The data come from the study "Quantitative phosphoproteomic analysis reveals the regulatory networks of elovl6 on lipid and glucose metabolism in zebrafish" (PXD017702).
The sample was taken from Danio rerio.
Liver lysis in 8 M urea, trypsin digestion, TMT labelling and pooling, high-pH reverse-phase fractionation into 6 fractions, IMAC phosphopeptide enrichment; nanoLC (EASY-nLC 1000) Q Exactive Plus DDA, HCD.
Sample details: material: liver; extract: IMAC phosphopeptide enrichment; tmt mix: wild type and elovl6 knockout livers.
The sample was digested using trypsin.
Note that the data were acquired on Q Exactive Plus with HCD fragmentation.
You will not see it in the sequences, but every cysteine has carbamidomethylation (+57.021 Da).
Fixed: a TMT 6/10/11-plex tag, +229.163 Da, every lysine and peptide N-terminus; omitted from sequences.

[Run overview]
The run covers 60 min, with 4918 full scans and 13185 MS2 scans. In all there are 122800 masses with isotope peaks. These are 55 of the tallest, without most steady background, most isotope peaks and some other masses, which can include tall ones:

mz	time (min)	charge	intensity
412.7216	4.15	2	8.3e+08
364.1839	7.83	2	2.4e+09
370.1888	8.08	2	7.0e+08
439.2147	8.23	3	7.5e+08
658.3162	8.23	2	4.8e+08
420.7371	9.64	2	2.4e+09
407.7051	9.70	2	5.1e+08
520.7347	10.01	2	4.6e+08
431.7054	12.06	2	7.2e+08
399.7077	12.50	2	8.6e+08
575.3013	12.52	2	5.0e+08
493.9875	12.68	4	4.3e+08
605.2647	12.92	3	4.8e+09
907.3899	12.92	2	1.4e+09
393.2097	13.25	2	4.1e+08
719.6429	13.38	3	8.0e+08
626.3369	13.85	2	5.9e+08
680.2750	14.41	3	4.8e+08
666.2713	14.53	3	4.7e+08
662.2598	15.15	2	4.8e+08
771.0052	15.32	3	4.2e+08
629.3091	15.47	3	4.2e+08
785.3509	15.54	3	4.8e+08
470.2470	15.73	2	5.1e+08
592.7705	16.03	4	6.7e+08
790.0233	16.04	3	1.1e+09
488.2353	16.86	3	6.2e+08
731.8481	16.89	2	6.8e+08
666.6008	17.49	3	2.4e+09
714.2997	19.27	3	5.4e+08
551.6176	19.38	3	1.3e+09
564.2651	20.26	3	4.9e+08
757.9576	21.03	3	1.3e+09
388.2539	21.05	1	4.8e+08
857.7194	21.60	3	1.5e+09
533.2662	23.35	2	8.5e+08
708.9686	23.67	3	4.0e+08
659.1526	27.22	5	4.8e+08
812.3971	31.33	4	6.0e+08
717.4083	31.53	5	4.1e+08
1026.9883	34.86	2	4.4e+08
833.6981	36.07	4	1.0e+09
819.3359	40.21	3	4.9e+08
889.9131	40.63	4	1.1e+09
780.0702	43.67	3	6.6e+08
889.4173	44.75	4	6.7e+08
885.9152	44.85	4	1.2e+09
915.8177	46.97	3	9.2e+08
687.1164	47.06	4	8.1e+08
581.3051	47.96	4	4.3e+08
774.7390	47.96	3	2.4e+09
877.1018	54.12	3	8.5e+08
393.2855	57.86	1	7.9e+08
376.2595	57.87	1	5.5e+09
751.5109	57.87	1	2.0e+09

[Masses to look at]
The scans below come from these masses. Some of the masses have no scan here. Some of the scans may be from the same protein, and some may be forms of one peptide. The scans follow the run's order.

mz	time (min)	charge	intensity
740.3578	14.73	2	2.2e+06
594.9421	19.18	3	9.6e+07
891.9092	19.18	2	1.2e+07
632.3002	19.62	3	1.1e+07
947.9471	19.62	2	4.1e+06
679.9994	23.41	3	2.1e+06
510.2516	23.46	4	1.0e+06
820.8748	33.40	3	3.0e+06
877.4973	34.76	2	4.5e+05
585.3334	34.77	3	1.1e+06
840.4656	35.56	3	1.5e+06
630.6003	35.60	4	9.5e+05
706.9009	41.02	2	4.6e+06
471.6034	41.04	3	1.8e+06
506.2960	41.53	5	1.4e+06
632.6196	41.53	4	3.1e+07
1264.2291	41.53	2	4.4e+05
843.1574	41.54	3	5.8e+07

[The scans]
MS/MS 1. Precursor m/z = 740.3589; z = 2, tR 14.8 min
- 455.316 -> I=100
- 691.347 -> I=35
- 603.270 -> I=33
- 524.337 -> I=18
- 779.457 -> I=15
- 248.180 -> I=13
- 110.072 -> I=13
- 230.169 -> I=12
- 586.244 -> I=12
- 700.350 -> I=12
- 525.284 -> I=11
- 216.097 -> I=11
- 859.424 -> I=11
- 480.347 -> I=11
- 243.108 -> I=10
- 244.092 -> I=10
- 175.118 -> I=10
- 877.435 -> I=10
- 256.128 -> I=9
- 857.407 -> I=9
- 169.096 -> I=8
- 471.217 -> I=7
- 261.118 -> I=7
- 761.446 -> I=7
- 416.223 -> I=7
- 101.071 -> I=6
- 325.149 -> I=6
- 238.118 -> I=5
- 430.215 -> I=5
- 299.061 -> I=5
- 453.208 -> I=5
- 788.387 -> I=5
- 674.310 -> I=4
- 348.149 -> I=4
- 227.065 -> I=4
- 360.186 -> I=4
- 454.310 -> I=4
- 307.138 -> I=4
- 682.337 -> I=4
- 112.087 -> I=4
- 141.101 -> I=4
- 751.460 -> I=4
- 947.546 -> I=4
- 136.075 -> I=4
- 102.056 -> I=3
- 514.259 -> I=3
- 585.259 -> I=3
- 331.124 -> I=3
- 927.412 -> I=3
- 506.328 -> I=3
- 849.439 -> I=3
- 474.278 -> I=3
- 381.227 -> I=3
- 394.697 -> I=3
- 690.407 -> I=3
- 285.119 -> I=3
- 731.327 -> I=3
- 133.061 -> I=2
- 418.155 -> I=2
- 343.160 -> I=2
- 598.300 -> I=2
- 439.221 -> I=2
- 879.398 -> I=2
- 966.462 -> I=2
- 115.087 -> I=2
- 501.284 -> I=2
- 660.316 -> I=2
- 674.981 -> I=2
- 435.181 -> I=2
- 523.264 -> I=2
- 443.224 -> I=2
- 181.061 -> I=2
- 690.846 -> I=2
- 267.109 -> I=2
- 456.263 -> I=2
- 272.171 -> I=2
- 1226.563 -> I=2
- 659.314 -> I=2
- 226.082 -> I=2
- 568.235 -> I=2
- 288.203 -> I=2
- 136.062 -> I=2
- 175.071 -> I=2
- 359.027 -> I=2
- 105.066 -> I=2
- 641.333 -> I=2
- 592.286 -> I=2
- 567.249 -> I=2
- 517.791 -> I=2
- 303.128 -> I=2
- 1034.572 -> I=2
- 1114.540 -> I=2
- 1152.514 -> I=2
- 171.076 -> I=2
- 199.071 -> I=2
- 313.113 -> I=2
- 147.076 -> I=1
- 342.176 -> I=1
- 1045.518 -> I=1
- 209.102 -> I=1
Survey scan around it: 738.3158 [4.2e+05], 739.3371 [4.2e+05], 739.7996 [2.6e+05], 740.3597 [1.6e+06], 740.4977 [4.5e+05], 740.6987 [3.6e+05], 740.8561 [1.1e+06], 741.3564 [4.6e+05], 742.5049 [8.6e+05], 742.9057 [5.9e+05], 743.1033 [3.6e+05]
Peptide: unassigned

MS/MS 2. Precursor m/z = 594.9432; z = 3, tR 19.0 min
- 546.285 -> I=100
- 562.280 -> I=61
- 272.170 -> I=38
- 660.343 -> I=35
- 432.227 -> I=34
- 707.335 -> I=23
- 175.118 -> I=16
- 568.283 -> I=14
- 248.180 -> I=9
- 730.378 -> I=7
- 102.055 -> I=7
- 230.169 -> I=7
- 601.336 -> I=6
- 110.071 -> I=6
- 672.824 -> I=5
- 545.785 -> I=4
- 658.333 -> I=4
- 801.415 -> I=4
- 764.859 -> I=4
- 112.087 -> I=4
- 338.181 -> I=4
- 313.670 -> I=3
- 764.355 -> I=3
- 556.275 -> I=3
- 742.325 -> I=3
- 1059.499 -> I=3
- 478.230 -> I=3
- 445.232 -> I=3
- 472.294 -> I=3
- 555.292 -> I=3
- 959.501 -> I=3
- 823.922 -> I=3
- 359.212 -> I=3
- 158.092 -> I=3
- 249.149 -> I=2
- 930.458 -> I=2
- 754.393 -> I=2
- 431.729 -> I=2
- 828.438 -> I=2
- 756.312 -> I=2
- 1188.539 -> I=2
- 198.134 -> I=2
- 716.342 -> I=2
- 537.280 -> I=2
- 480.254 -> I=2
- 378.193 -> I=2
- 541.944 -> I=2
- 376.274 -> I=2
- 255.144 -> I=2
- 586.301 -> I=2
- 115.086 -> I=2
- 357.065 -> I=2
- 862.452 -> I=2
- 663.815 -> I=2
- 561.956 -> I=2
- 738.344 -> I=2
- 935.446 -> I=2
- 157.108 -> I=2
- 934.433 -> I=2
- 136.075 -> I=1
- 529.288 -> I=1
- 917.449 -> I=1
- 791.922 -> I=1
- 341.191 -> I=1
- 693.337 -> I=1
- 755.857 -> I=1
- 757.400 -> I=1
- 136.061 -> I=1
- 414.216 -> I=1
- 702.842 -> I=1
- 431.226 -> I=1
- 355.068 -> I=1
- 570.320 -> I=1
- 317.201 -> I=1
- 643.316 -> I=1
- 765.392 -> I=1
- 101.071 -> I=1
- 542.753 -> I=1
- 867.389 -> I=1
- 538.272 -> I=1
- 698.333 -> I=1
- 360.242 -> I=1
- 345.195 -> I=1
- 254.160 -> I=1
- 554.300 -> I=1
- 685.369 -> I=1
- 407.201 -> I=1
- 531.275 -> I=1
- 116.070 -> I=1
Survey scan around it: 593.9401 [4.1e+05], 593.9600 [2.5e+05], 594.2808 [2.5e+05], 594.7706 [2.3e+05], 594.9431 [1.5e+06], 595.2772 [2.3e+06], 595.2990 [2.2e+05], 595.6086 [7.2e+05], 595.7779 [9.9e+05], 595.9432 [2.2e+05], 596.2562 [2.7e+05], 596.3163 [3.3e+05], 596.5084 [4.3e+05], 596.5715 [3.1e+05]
Peptide: ELEEAEEERS[Phospho]PR (very strong)
From: DNA repair protein XRCC4 (xrcc4, A0A2R8RHK7)
Annotated peaks:
ion	m/z
immonium E	102.06
immonium R-NH3	112.09
y1-H2O	157.11
y1-NH3	158.09
y1	175.12
intact tag	230.17
y4-H3PO4^2+	249.15
y2-H2O	254.16
y2-NH3	255.14
y2	272.17
y5-H3PO4^2+	313.67
y3-H3PO4	341.19
b1	359.21
y6-H3PO4^2+	378.19
b2	472.29
y8-H3PO4^2+	478.23
y9-H3PO4^2+	542.75
precursor-H3PO4^3+	562.28
b3	601.34
b9-H2O^2+	663.82
b9^2+	672.82
b10-H3PO4^2+	707.34
b4	730.38
b11-H3PO4^2+	755.86
b5	801.42
b6	930.46
b7	1059.50
b8	1188.54

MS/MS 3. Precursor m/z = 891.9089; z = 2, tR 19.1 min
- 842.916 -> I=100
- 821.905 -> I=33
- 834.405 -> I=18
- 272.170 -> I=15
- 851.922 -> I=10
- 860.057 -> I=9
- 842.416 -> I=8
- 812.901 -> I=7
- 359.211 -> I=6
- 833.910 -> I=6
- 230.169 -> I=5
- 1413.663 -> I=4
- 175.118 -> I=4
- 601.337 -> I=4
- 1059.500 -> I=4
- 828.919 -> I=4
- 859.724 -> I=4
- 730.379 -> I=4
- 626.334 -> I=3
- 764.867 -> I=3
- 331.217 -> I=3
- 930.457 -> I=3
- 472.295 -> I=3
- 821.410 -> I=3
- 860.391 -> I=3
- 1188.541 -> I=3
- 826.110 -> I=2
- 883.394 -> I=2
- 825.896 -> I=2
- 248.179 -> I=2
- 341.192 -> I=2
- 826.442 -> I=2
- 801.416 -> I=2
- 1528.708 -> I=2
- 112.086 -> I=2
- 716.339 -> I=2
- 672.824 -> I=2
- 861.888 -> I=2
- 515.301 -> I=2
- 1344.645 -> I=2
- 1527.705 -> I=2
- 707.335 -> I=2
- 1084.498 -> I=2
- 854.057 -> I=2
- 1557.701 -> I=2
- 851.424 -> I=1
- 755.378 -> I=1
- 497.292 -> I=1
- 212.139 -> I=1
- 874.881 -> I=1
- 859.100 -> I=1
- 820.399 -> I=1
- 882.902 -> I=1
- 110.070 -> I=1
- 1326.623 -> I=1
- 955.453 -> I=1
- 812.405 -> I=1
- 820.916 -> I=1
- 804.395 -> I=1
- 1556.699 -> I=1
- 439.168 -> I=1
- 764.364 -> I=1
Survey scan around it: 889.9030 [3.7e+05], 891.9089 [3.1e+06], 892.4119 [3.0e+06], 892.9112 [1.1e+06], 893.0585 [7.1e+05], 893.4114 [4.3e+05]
Same neutral mass as scan 2, in a different charge state and at about the same time. Recurring here: that scan's b4, b5, b6, b7, b8, b9^2+, y1 and y2.
Peptide: ELEEAEEERS[Phospho]PR (very strong)
From: DNA repair protein XRCC4 (xrcc4, A0A2R8RHK7)
Annotated peaks:
ion	m/z
immonium R-NH3	112.09
y1	175.12
intact tag	230.17
y2	272.17
a1	331.22
y3-H3PO4	341.19
b1	359.21
y3	439.17
b2	472.30
y4-H3PO4	497.29
b3	601.34
y5-H3PO4	626.33
b9^2+	672.82
b10-H3PO4^2+	707.34
b4	730.38
y6-H3PO4	755.38
b5	801.42
precursor-H3PO4^2+	842.92
precursor-H2O^2+	882.90
precursor-NH3^2+	883.39
b6	930.46
y8-H3PO4	955.45
b7	1059.50
y9-H3PO4	1084.50
b8	1188.54
b9-H2O	1326.62
b9	1344.65
b10-H3PO4	1413.66

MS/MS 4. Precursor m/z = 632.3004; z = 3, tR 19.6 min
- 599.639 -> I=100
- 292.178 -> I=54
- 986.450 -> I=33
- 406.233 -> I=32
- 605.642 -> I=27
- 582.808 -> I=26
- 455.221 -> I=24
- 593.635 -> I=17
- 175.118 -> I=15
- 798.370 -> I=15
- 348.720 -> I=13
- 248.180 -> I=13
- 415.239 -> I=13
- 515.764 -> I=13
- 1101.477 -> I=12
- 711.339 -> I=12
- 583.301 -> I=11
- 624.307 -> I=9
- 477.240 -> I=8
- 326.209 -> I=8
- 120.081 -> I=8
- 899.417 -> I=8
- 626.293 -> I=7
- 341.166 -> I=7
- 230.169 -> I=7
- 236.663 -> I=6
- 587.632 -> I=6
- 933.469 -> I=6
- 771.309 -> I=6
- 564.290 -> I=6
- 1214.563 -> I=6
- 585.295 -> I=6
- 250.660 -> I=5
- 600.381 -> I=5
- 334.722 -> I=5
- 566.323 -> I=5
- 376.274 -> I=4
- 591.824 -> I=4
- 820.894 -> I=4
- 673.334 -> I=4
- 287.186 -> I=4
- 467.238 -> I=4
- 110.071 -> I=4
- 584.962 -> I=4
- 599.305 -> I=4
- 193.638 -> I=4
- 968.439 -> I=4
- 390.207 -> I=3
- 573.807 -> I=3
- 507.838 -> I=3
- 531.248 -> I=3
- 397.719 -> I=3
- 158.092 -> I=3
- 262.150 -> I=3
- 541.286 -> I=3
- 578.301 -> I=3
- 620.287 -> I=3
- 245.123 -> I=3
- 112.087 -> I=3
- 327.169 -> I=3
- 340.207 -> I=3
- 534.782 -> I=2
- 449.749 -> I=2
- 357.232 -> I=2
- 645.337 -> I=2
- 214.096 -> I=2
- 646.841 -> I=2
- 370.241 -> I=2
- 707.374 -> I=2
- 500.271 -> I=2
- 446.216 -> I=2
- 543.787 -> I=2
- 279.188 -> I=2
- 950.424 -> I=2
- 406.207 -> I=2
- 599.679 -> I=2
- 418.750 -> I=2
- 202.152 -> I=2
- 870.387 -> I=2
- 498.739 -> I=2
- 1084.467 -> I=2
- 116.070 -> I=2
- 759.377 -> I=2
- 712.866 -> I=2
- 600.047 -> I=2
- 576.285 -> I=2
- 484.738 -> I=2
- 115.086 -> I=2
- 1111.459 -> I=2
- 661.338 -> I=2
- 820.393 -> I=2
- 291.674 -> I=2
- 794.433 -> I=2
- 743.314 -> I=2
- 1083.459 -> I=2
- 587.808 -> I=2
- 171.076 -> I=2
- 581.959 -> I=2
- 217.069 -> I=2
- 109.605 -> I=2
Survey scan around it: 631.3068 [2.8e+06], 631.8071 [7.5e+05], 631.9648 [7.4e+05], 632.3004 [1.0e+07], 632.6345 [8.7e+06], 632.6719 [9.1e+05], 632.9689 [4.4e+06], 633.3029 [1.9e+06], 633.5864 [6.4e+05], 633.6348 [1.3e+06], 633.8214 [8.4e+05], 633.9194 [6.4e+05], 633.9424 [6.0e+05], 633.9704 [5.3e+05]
Peptide: RNT[Phospho]IDSTSSFSQSR (very strong)
From: CDK5 and ABL1 enzyme substrate 1 (cables1, A7YX81)
Annotated peaks:
ion	m/z
immonium R-NH3	112.09
immonium F	120.08
y1-NH3	158.09
y1	175.12
b1^2+	193.64
intact tag	230.17
y2-NH3	245.12
b2^2+	250.66
y2	262.15
b3-H3PO4^2+	292.18
b3^2+	341.17
b4-H3PO4^2+	348.72
y3	390.21
b5-H3PO4^2+	406.23
b5-H2O^2+	446.22
b6-H3PO4^2+	449.75
b5^2+	455.22
y4	477.24
b6^2+	498.74
b7-H3PO4^2+	500.27
b8-H3PO4^2+	543.79
precursor-H3PO4^3+	599.64
y5	624.31
precursor-H2O^3+	626.29
y6	711.34
y7	798.37
y8	899.42
y9-H2O	968.44
y9	986.45
y10-H2O	1083.46
y10-H2O isotope	1084.47
y10	1101.48
y11	1214.56

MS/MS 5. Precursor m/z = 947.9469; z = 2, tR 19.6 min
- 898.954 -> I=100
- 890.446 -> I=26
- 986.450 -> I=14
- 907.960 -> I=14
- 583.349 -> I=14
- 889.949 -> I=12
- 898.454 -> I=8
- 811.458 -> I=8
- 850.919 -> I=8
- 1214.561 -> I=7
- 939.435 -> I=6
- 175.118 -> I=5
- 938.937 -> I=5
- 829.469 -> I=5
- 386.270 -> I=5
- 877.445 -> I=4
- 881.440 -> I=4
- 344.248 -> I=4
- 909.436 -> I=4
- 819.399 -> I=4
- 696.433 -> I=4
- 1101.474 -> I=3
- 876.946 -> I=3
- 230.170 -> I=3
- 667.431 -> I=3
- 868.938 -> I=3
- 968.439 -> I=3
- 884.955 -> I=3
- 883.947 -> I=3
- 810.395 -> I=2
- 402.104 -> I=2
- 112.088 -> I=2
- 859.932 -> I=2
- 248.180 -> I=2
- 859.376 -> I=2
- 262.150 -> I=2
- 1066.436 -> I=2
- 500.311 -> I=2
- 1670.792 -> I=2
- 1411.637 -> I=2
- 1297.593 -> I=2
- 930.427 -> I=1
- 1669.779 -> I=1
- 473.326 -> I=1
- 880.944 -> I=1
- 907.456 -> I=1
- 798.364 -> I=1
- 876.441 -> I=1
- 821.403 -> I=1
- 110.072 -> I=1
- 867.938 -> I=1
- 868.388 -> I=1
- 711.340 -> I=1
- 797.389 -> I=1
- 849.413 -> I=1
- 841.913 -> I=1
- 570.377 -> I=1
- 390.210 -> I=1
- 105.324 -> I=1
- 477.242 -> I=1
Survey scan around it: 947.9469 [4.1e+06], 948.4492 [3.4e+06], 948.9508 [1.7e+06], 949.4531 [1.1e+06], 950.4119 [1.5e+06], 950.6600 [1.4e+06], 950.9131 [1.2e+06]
The same neutral mass as scan 4, in a different charge state and at about the same time. The peaks in common include scan 4's y2, y3, y4, y6, y7, y9, y10 and y11.
Peptide: RNT[Phospho]IDSTSSFSQSR (very strong)
From: CDK5 and ABL1 enzyme substrate 1 (cables1, A7YX81)
Annotated peaks:
ion	m/z
immonium R-NH3	112.09
y1	175.12
intact tag	230.17
y2	262.15
b1	386.27
y3	390.21
y4	477.24
b2	500.31
b3-H3PO4	583.35
b4-H3PO4	696.43
y6	711.34
y7	798.36
b5-H3PO4	811.46
a5	881.44
precursor-H3PO4^2+	898.95
b5	909.44
precursor-H2O^2+	938.94
precursor-NH3^2+	939.44
y9-H2O	968.44
y9	986.45
y10	1101.47
y11	1214.56
y12-H3PO4	1297.59
y13-H3PO4	1411.64

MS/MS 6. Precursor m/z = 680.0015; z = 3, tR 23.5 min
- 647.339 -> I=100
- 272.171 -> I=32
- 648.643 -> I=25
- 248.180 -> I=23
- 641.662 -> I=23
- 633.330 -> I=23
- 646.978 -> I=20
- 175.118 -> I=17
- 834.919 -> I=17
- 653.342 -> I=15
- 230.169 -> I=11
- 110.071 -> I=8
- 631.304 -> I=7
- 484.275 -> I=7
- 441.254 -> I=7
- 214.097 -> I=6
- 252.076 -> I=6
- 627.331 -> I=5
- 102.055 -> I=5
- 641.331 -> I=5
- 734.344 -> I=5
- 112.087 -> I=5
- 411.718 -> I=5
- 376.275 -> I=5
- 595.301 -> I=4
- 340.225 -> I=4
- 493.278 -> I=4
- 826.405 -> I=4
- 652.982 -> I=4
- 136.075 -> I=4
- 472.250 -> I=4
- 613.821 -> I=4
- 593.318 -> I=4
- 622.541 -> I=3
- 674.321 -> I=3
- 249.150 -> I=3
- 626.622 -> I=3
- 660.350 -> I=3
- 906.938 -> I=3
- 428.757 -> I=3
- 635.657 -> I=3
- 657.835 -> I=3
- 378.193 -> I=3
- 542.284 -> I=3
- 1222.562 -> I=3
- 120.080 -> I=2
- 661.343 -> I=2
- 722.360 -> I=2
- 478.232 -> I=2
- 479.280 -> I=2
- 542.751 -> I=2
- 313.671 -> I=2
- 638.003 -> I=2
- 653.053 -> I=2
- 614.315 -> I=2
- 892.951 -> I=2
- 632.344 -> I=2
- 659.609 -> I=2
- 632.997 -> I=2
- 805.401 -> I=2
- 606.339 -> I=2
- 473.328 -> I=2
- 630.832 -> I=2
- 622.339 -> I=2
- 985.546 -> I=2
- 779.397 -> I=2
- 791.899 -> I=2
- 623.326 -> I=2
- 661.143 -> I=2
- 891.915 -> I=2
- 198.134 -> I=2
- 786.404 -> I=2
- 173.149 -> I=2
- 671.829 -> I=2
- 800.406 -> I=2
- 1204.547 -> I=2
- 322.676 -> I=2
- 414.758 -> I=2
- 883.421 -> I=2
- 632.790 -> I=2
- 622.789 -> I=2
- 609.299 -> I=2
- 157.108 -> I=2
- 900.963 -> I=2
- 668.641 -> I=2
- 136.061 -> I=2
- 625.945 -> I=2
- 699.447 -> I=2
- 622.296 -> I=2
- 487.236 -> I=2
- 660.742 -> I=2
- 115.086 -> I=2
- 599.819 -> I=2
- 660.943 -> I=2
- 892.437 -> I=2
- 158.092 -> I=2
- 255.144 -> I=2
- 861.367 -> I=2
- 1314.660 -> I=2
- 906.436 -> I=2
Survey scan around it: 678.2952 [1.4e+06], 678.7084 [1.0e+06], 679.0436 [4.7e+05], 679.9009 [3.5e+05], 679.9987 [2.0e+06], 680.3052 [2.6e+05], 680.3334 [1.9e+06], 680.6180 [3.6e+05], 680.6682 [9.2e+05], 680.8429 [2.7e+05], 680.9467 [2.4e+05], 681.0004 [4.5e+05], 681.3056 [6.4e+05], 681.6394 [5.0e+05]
Compared with scan 2, this peptide measures about 255.17 Da heavier. The peaks in common include scan 2's y1 and y2. Shifted by that mass, divided by the ion's charge: that scan's b4 to 985.55 (b6 here), b7 to 1314.66 (b9 here), b9^2+ to 800.41 (b11^2+ here).
Peptide: VRELEEAEEERS[Phospho]PR (very strong)
From: DNA repair protein XRCC4 (xrcc4, A0A2R8RHK7)
Annotated peaks:
ion	m/z
immonium E	102.06
immonium R-NH3	112.09
y1-H2O	157.11
y1-NH3	158.09
y1	175.12
intact tag	230.17
y4-H3PO4^2+	249.15
y2-NH3	255.14
y2	272.17
y5-H3PO4^2+	313.67
y6-H3PO4^2+	378.19
b5^2+	428.76
y8-H3PO4^2+	478.23
b6-H2O^2+	484.28
b6^2+	493.28
y9-H3PO4^2+	542.75
b8^2+	593.32
precursor-H3PO4^3+	647.34
b9^2+	657.84
precursor-NH3^3+	674.32
b10^2+	722.36
b11-NH3^2+	791.90
b11^2+	800.41
b12-H3PO4^2+	834.92
b6	985.55
b9	1314.66

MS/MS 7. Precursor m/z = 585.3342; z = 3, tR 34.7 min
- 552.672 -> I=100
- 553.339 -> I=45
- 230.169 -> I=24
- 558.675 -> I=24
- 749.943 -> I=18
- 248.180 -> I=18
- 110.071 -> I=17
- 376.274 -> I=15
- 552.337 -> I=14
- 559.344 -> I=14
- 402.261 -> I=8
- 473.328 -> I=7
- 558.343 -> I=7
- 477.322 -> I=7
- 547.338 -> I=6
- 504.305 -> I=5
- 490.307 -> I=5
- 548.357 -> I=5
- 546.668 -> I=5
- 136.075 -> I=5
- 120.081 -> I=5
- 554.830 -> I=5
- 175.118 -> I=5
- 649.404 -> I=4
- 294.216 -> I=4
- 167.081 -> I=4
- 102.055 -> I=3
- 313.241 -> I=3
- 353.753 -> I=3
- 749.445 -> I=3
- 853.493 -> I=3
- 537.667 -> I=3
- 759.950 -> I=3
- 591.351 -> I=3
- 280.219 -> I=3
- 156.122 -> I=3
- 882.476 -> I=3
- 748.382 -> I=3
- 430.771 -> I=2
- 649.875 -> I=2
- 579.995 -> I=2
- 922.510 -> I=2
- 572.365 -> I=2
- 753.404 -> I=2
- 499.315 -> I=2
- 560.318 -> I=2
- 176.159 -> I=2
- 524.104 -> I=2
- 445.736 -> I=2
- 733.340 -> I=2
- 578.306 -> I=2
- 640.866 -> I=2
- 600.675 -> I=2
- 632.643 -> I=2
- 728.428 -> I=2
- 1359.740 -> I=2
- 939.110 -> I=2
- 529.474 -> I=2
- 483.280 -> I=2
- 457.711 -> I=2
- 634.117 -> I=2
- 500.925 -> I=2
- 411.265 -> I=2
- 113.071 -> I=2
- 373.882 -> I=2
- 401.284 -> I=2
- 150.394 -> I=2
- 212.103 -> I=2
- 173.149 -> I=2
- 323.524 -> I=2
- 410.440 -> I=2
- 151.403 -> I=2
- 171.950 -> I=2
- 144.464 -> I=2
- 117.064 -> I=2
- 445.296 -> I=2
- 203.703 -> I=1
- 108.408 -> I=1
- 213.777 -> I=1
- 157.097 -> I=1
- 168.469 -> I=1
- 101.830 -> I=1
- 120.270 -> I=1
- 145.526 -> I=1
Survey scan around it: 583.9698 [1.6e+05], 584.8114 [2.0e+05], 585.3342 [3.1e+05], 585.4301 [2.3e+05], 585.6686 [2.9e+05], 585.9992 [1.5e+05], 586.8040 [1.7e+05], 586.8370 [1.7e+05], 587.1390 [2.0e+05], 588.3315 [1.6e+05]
Peptide: KFS[Phospho]GFTATK (very strong)
From: DNA ligase 3 isoform X1 (lig3, A0AC58JJX5)
Annotated peaks:
ion	m/z
immonium F	120.08
intact tag	230.17
b1^2+	294.22
y1	376.27
b3-H3PO4^2+	402.26
b4-H3PO4^2+	430.77
y2	477.32
b5-H3PO4^2+	504.31
y3	548.36
precursor-H3PO4^3+	552.67
b6-H3PO4^2+	554.83
b8-H3PO4^2+	640.87
y4	649.40
y6	853.49
y7-H3PO4	922.51

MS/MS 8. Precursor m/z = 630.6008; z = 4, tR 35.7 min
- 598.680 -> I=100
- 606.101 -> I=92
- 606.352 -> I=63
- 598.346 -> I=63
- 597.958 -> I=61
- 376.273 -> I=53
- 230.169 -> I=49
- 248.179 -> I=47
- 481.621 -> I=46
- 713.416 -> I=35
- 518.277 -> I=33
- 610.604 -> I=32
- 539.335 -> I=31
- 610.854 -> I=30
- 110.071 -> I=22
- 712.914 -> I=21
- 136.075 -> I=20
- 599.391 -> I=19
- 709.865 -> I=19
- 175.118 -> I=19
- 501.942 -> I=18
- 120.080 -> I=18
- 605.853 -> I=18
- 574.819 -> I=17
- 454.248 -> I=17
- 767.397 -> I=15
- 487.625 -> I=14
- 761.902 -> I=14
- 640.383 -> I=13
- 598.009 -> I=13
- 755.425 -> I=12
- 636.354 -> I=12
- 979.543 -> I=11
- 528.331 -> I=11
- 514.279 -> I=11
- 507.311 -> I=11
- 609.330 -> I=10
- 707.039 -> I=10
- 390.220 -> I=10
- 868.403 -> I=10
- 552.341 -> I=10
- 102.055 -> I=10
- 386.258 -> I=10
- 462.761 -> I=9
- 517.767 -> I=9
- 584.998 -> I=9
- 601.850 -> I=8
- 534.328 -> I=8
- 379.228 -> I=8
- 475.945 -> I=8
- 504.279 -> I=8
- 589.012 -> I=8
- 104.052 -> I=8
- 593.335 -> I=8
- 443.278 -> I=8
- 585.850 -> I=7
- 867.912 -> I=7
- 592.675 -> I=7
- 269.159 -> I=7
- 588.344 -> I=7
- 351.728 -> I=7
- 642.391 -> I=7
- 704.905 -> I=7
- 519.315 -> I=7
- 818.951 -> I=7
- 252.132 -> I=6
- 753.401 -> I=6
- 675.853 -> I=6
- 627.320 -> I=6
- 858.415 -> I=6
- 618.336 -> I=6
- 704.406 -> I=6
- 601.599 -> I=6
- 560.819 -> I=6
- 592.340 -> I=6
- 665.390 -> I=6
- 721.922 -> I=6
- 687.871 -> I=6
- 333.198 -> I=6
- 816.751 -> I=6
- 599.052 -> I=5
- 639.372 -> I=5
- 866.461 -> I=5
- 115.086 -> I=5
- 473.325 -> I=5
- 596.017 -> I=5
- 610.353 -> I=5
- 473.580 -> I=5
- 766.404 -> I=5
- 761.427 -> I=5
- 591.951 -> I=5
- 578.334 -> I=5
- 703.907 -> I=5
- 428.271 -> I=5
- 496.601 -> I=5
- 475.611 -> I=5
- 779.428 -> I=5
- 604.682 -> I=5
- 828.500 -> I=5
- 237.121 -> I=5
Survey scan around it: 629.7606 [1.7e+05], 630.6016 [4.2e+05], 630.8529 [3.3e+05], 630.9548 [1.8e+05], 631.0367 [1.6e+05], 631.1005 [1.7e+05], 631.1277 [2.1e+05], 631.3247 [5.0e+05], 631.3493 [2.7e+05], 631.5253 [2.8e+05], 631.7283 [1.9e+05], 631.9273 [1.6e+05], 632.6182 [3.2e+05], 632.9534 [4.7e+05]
Peptide: QKAS[Phospho]KDDIVMEMK (strong)
From: Melanoma cell adhesion molecule b isoform X1 (mcamb, A0A8M2B4F9)
Annotated peaks:
ion	m/z
immonium E	102.06
immonium M	104.05
intact tag	230.17
y1	376.27
b4-H3PO4^2+	428.27
b6^3+	475.95
y2	507.31
b7^3+	514.28
b9^3+	585.00
precursor-H3PO4^4+	606.10
precursor-H3PO4^4+ isotope	606.35
y3-H2O	618.34
y3	636.35
b6-H2O^2+	704.41
b6-H2O^2+ isotope	704.91
b7-H3PO4^2+	721.92
b7-H2O^2+	761.90
y4	767.40
b8-NH3^2+	818.95
y10-H2O^2+	858.42
y5	866.46
y6	979.54

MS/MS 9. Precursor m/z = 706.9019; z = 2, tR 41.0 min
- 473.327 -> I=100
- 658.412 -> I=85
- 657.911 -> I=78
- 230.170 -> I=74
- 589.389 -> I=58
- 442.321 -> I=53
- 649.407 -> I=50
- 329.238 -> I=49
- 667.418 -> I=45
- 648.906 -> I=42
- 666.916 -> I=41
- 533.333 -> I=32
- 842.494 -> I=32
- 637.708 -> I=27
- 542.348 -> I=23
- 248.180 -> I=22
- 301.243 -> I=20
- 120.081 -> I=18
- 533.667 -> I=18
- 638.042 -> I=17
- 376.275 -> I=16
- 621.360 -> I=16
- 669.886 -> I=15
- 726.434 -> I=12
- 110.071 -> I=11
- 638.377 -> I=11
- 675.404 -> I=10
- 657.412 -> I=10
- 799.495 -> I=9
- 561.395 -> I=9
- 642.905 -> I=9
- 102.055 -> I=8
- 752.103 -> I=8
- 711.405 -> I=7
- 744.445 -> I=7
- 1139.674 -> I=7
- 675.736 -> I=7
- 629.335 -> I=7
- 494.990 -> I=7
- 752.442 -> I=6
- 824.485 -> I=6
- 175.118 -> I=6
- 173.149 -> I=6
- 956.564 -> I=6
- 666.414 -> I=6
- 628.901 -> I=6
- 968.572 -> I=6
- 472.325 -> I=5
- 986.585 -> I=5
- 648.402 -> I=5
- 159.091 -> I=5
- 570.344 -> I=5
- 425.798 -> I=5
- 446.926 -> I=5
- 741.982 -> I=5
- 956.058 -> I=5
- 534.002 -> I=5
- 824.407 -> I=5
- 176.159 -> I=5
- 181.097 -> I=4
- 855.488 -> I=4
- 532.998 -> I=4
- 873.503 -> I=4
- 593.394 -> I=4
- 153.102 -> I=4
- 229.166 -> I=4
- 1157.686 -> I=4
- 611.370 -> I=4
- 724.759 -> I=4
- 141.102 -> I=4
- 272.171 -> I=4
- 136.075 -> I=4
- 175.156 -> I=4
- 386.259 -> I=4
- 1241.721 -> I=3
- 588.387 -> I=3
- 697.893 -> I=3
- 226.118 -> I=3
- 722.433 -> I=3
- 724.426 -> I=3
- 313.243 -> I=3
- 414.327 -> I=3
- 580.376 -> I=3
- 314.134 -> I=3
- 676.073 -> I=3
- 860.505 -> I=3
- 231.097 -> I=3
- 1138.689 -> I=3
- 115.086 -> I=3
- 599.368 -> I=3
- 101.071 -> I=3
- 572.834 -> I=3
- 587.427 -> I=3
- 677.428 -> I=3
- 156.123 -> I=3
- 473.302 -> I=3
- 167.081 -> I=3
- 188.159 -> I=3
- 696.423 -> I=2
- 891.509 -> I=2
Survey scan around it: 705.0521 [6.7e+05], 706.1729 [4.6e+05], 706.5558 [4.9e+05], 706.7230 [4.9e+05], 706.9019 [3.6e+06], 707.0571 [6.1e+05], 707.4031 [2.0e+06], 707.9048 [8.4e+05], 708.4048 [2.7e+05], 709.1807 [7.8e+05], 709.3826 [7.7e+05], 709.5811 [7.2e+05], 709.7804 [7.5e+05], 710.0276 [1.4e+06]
Peptide: VLFPSS[Phospho]PK (strong)
From: Cdc42 effector protein 1 (cdc42ep1a, A0A8M2B274)
Annotated peaks:
ion	m/z
immonium F	120.08
intact tag	230.17
a1	301.24
b1	329.24
y1	376.28
a2	414.33
b2	442.32
y2	473.33
y3-H3PO4	542.35
a3	561.40
b3	589.39
precursor-H3PO4^2+	657.91
precursor-H3PO4^2+ isotope	658.41
precursor-H2O^2+	697.89
y5-H3PO4	726.43
y5	824.41
b6-H3PO4	842.49
y6-H3PO4	873.50
y7-H3PO4	986.59

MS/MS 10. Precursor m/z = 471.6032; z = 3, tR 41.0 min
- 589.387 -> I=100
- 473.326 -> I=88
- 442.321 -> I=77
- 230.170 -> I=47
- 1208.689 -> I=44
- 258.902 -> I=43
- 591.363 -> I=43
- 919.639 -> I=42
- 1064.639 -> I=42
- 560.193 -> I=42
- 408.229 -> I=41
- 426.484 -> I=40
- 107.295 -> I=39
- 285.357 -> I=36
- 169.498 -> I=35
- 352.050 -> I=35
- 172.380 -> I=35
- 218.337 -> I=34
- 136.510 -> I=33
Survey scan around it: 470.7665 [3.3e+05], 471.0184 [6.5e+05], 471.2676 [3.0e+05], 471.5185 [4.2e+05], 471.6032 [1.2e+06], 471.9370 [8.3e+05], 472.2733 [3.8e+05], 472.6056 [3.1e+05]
The same neutral mass as scan 9, at another charge and at about the same time. The peaks in common include that scan's b2, b3 and y2.
Peptide: VLFPSS[Phospho]PK (moderate) / VLFPS[Phospho]SPK (very weak)
The doubt is over which residue is modified.
From: Cdc42 effector protein 1 (cdc42ep1a, A0A8M2B274)
Annotated peaks (top candidate):
ion	m/z
intact tag	230.17
b2	442.32
y2	473.33
b3	589.39

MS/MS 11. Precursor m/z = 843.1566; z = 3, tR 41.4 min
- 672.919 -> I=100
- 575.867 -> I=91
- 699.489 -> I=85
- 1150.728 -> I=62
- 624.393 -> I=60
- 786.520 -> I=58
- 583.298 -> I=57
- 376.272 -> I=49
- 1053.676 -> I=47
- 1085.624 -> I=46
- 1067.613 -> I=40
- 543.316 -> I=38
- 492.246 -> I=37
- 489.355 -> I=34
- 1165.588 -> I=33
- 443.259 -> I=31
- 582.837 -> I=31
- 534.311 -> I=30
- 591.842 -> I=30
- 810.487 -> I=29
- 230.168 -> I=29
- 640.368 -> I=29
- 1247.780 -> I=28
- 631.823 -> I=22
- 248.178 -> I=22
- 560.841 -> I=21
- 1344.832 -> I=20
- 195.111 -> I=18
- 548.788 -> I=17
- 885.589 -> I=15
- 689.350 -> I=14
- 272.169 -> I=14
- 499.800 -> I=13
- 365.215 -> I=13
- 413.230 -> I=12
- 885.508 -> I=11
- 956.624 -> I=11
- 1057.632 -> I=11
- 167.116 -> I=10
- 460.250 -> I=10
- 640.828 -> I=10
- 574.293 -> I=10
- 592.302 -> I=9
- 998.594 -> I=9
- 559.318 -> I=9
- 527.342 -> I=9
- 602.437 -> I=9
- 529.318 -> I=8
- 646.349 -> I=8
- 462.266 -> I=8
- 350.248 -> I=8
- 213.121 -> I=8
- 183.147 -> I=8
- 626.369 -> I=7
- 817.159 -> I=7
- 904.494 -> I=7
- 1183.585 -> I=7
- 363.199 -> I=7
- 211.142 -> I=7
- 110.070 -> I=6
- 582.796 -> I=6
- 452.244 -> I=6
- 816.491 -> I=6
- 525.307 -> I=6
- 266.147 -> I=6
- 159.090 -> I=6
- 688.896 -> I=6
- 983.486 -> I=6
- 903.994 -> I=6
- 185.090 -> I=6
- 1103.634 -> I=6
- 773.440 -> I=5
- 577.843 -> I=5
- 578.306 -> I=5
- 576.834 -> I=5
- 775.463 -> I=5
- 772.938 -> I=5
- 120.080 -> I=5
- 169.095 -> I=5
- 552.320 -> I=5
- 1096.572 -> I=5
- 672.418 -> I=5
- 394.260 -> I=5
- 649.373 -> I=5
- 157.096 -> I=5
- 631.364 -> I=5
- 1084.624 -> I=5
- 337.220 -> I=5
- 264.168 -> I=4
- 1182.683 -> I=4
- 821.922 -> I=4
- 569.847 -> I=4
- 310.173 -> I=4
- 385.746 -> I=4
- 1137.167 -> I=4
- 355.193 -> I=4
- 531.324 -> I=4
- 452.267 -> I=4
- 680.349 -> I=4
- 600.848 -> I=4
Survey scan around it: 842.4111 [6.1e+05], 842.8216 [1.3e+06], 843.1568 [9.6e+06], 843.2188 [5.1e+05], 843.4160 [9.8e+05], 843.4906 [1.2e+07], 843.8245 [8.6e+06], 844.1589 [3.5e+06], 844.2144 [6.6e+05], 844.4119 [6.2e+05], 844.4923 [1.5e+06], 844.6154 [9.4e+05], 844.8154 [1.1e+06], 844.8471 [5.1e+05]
Peptide: GGS[Phospho]KDLSPPPPAVSPIIK (very strong)
From: Cdc42 effector protein 1 (cdc42ep1a, A0A8M2B274)
Annotated peaks:
ion	m/z
internal SP-CO	157.10
internal PP-CO	167.12
internal PA	169.10
internal PI-CO	183.15
internal SP	185.09
internal PP	195.11
internal PI	211.14
intact tag	230.17
internal PPA	266.15
y4^2+	350.25
internal PAVS	355.19
internal PPPA	363.20
internal PPAV	365.22
y1	376.27
b4-H3PO4^2+	385.75
b3-H3PO4	413.23
b5-H3PO4^2+	443.26
internal PPAVS	452.24
internal PPPPA	460.25
internal PPPAV	462.27
y2	489.36
b5^2+	492.25
b6-H3PO4^2+	499.80
y8^2+	527.34
b7-H3PO4^2+	543.32
b6^2+	548.79
internal PPPPAV	559.32
y9^2+	575.87
b7-H2O^2+	583.30
b8-H3PO4^2+	591.84
b7^2+	592.30
y3	602.44
y10^2+	624.39
b8-H2O^2+	631.82
b9-H3PO4^2+	640.37
b8^2+	640.83
y11^2+	672.92
b9-H2O^2+	680.35
b10-H3PO4^2+	688.90
b9^2+	689.35
y4	699.49
b12-H3PO4^2+	772.94
b12-H3PO4^2+ isotope	773.44
y5	786.52
precursor-H3PO4^3+	810.49
b12^2+	821.92
b5-H3PO4	885.51
y6	885.59
y7	956.62
b5	983.49
b6-H3PO4	998.59
y8	1053.68
b7-H3PO4	1085.62
b6	1096.57
y9	1150.73
b7-H2O	1165.59
b8-H3PO4	1182.68
y10	1247.78
y11	1344.83

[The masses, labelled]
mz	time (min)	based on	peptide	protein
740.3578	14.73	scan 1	unassigned	-
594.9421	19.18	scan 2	ELEEAEEERS[Phospho]PR	xrcc4
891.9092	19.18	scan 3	ELEEAEEERS[Phospho]PR	xrcc4
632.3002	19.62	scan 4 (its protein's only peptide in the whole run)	RNT[Phospho]IDSTSSFSQSR	cables1 (rests on one peptide)
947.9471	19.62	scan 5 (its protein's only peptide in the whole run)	RNT[Phospho]IDSTSSFSQSR	cables1 (rests on one peptide)
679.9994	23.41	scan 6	VRELEEAEEERS[Phospho]PR	xrcc4
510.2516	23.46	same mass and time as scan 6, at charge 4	VRELEEAEEERS[Phospho]PR	xrcc4
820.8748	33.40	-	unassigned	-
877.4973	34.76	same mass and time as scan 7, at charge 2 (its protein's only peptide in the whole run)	KFS[Phospho]GFTATK	lig3 (rests on one peptide)
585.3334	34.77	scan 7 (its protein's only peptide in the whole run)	KFS[Phospho]GFTATK	lig3 (rests on one peptide)
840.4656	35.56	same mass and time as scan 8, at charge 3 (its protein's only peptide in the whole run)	QKAS[Phospho]KDDIVMEMK	mcamb (rests on one peptide)
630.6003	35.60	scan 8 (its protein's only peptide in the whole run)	QKAS[Phospho]KDDIVMEMK	mcamb (rests on one peptide)
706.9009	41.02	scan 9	VLFPSS[Phospho]PK	cdc42ep1a
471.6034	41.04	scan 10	VLFPSS[Phospho]PK (site uncertain)	cdc42ep1a
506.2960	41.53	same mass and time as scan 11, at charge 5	GGS[Phospho]KDLSPPPPAVSPIIK	cdc42ep1a
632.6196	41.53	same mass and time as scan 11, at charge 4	GGS[Phospho]KDLSPPPPAVSPIIK	cdc42ep1a
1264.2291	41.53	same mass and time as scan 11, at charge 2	GGS[Phospho]KDLSPPPPAVSPIIK	cdc42ep1a
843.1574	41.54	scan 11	GGS[Phospho]KDLSPPPPAVSPIIK	cdc42ep1a

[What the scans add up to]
- Scans 2, 3 and 6: 2 peptides of DNA repair protein XRCC4 (xrcc4, A0A2R8RHK7). These scans cover residues 212-225 of its 358 residues.
- Scans 9, 10 and 11: 2 peptides of Cdc42 effector protein 1 (cdc42ep1a, A0A8M2B274). These scans cover residues 97-114 and 134-141 of its 351 residues.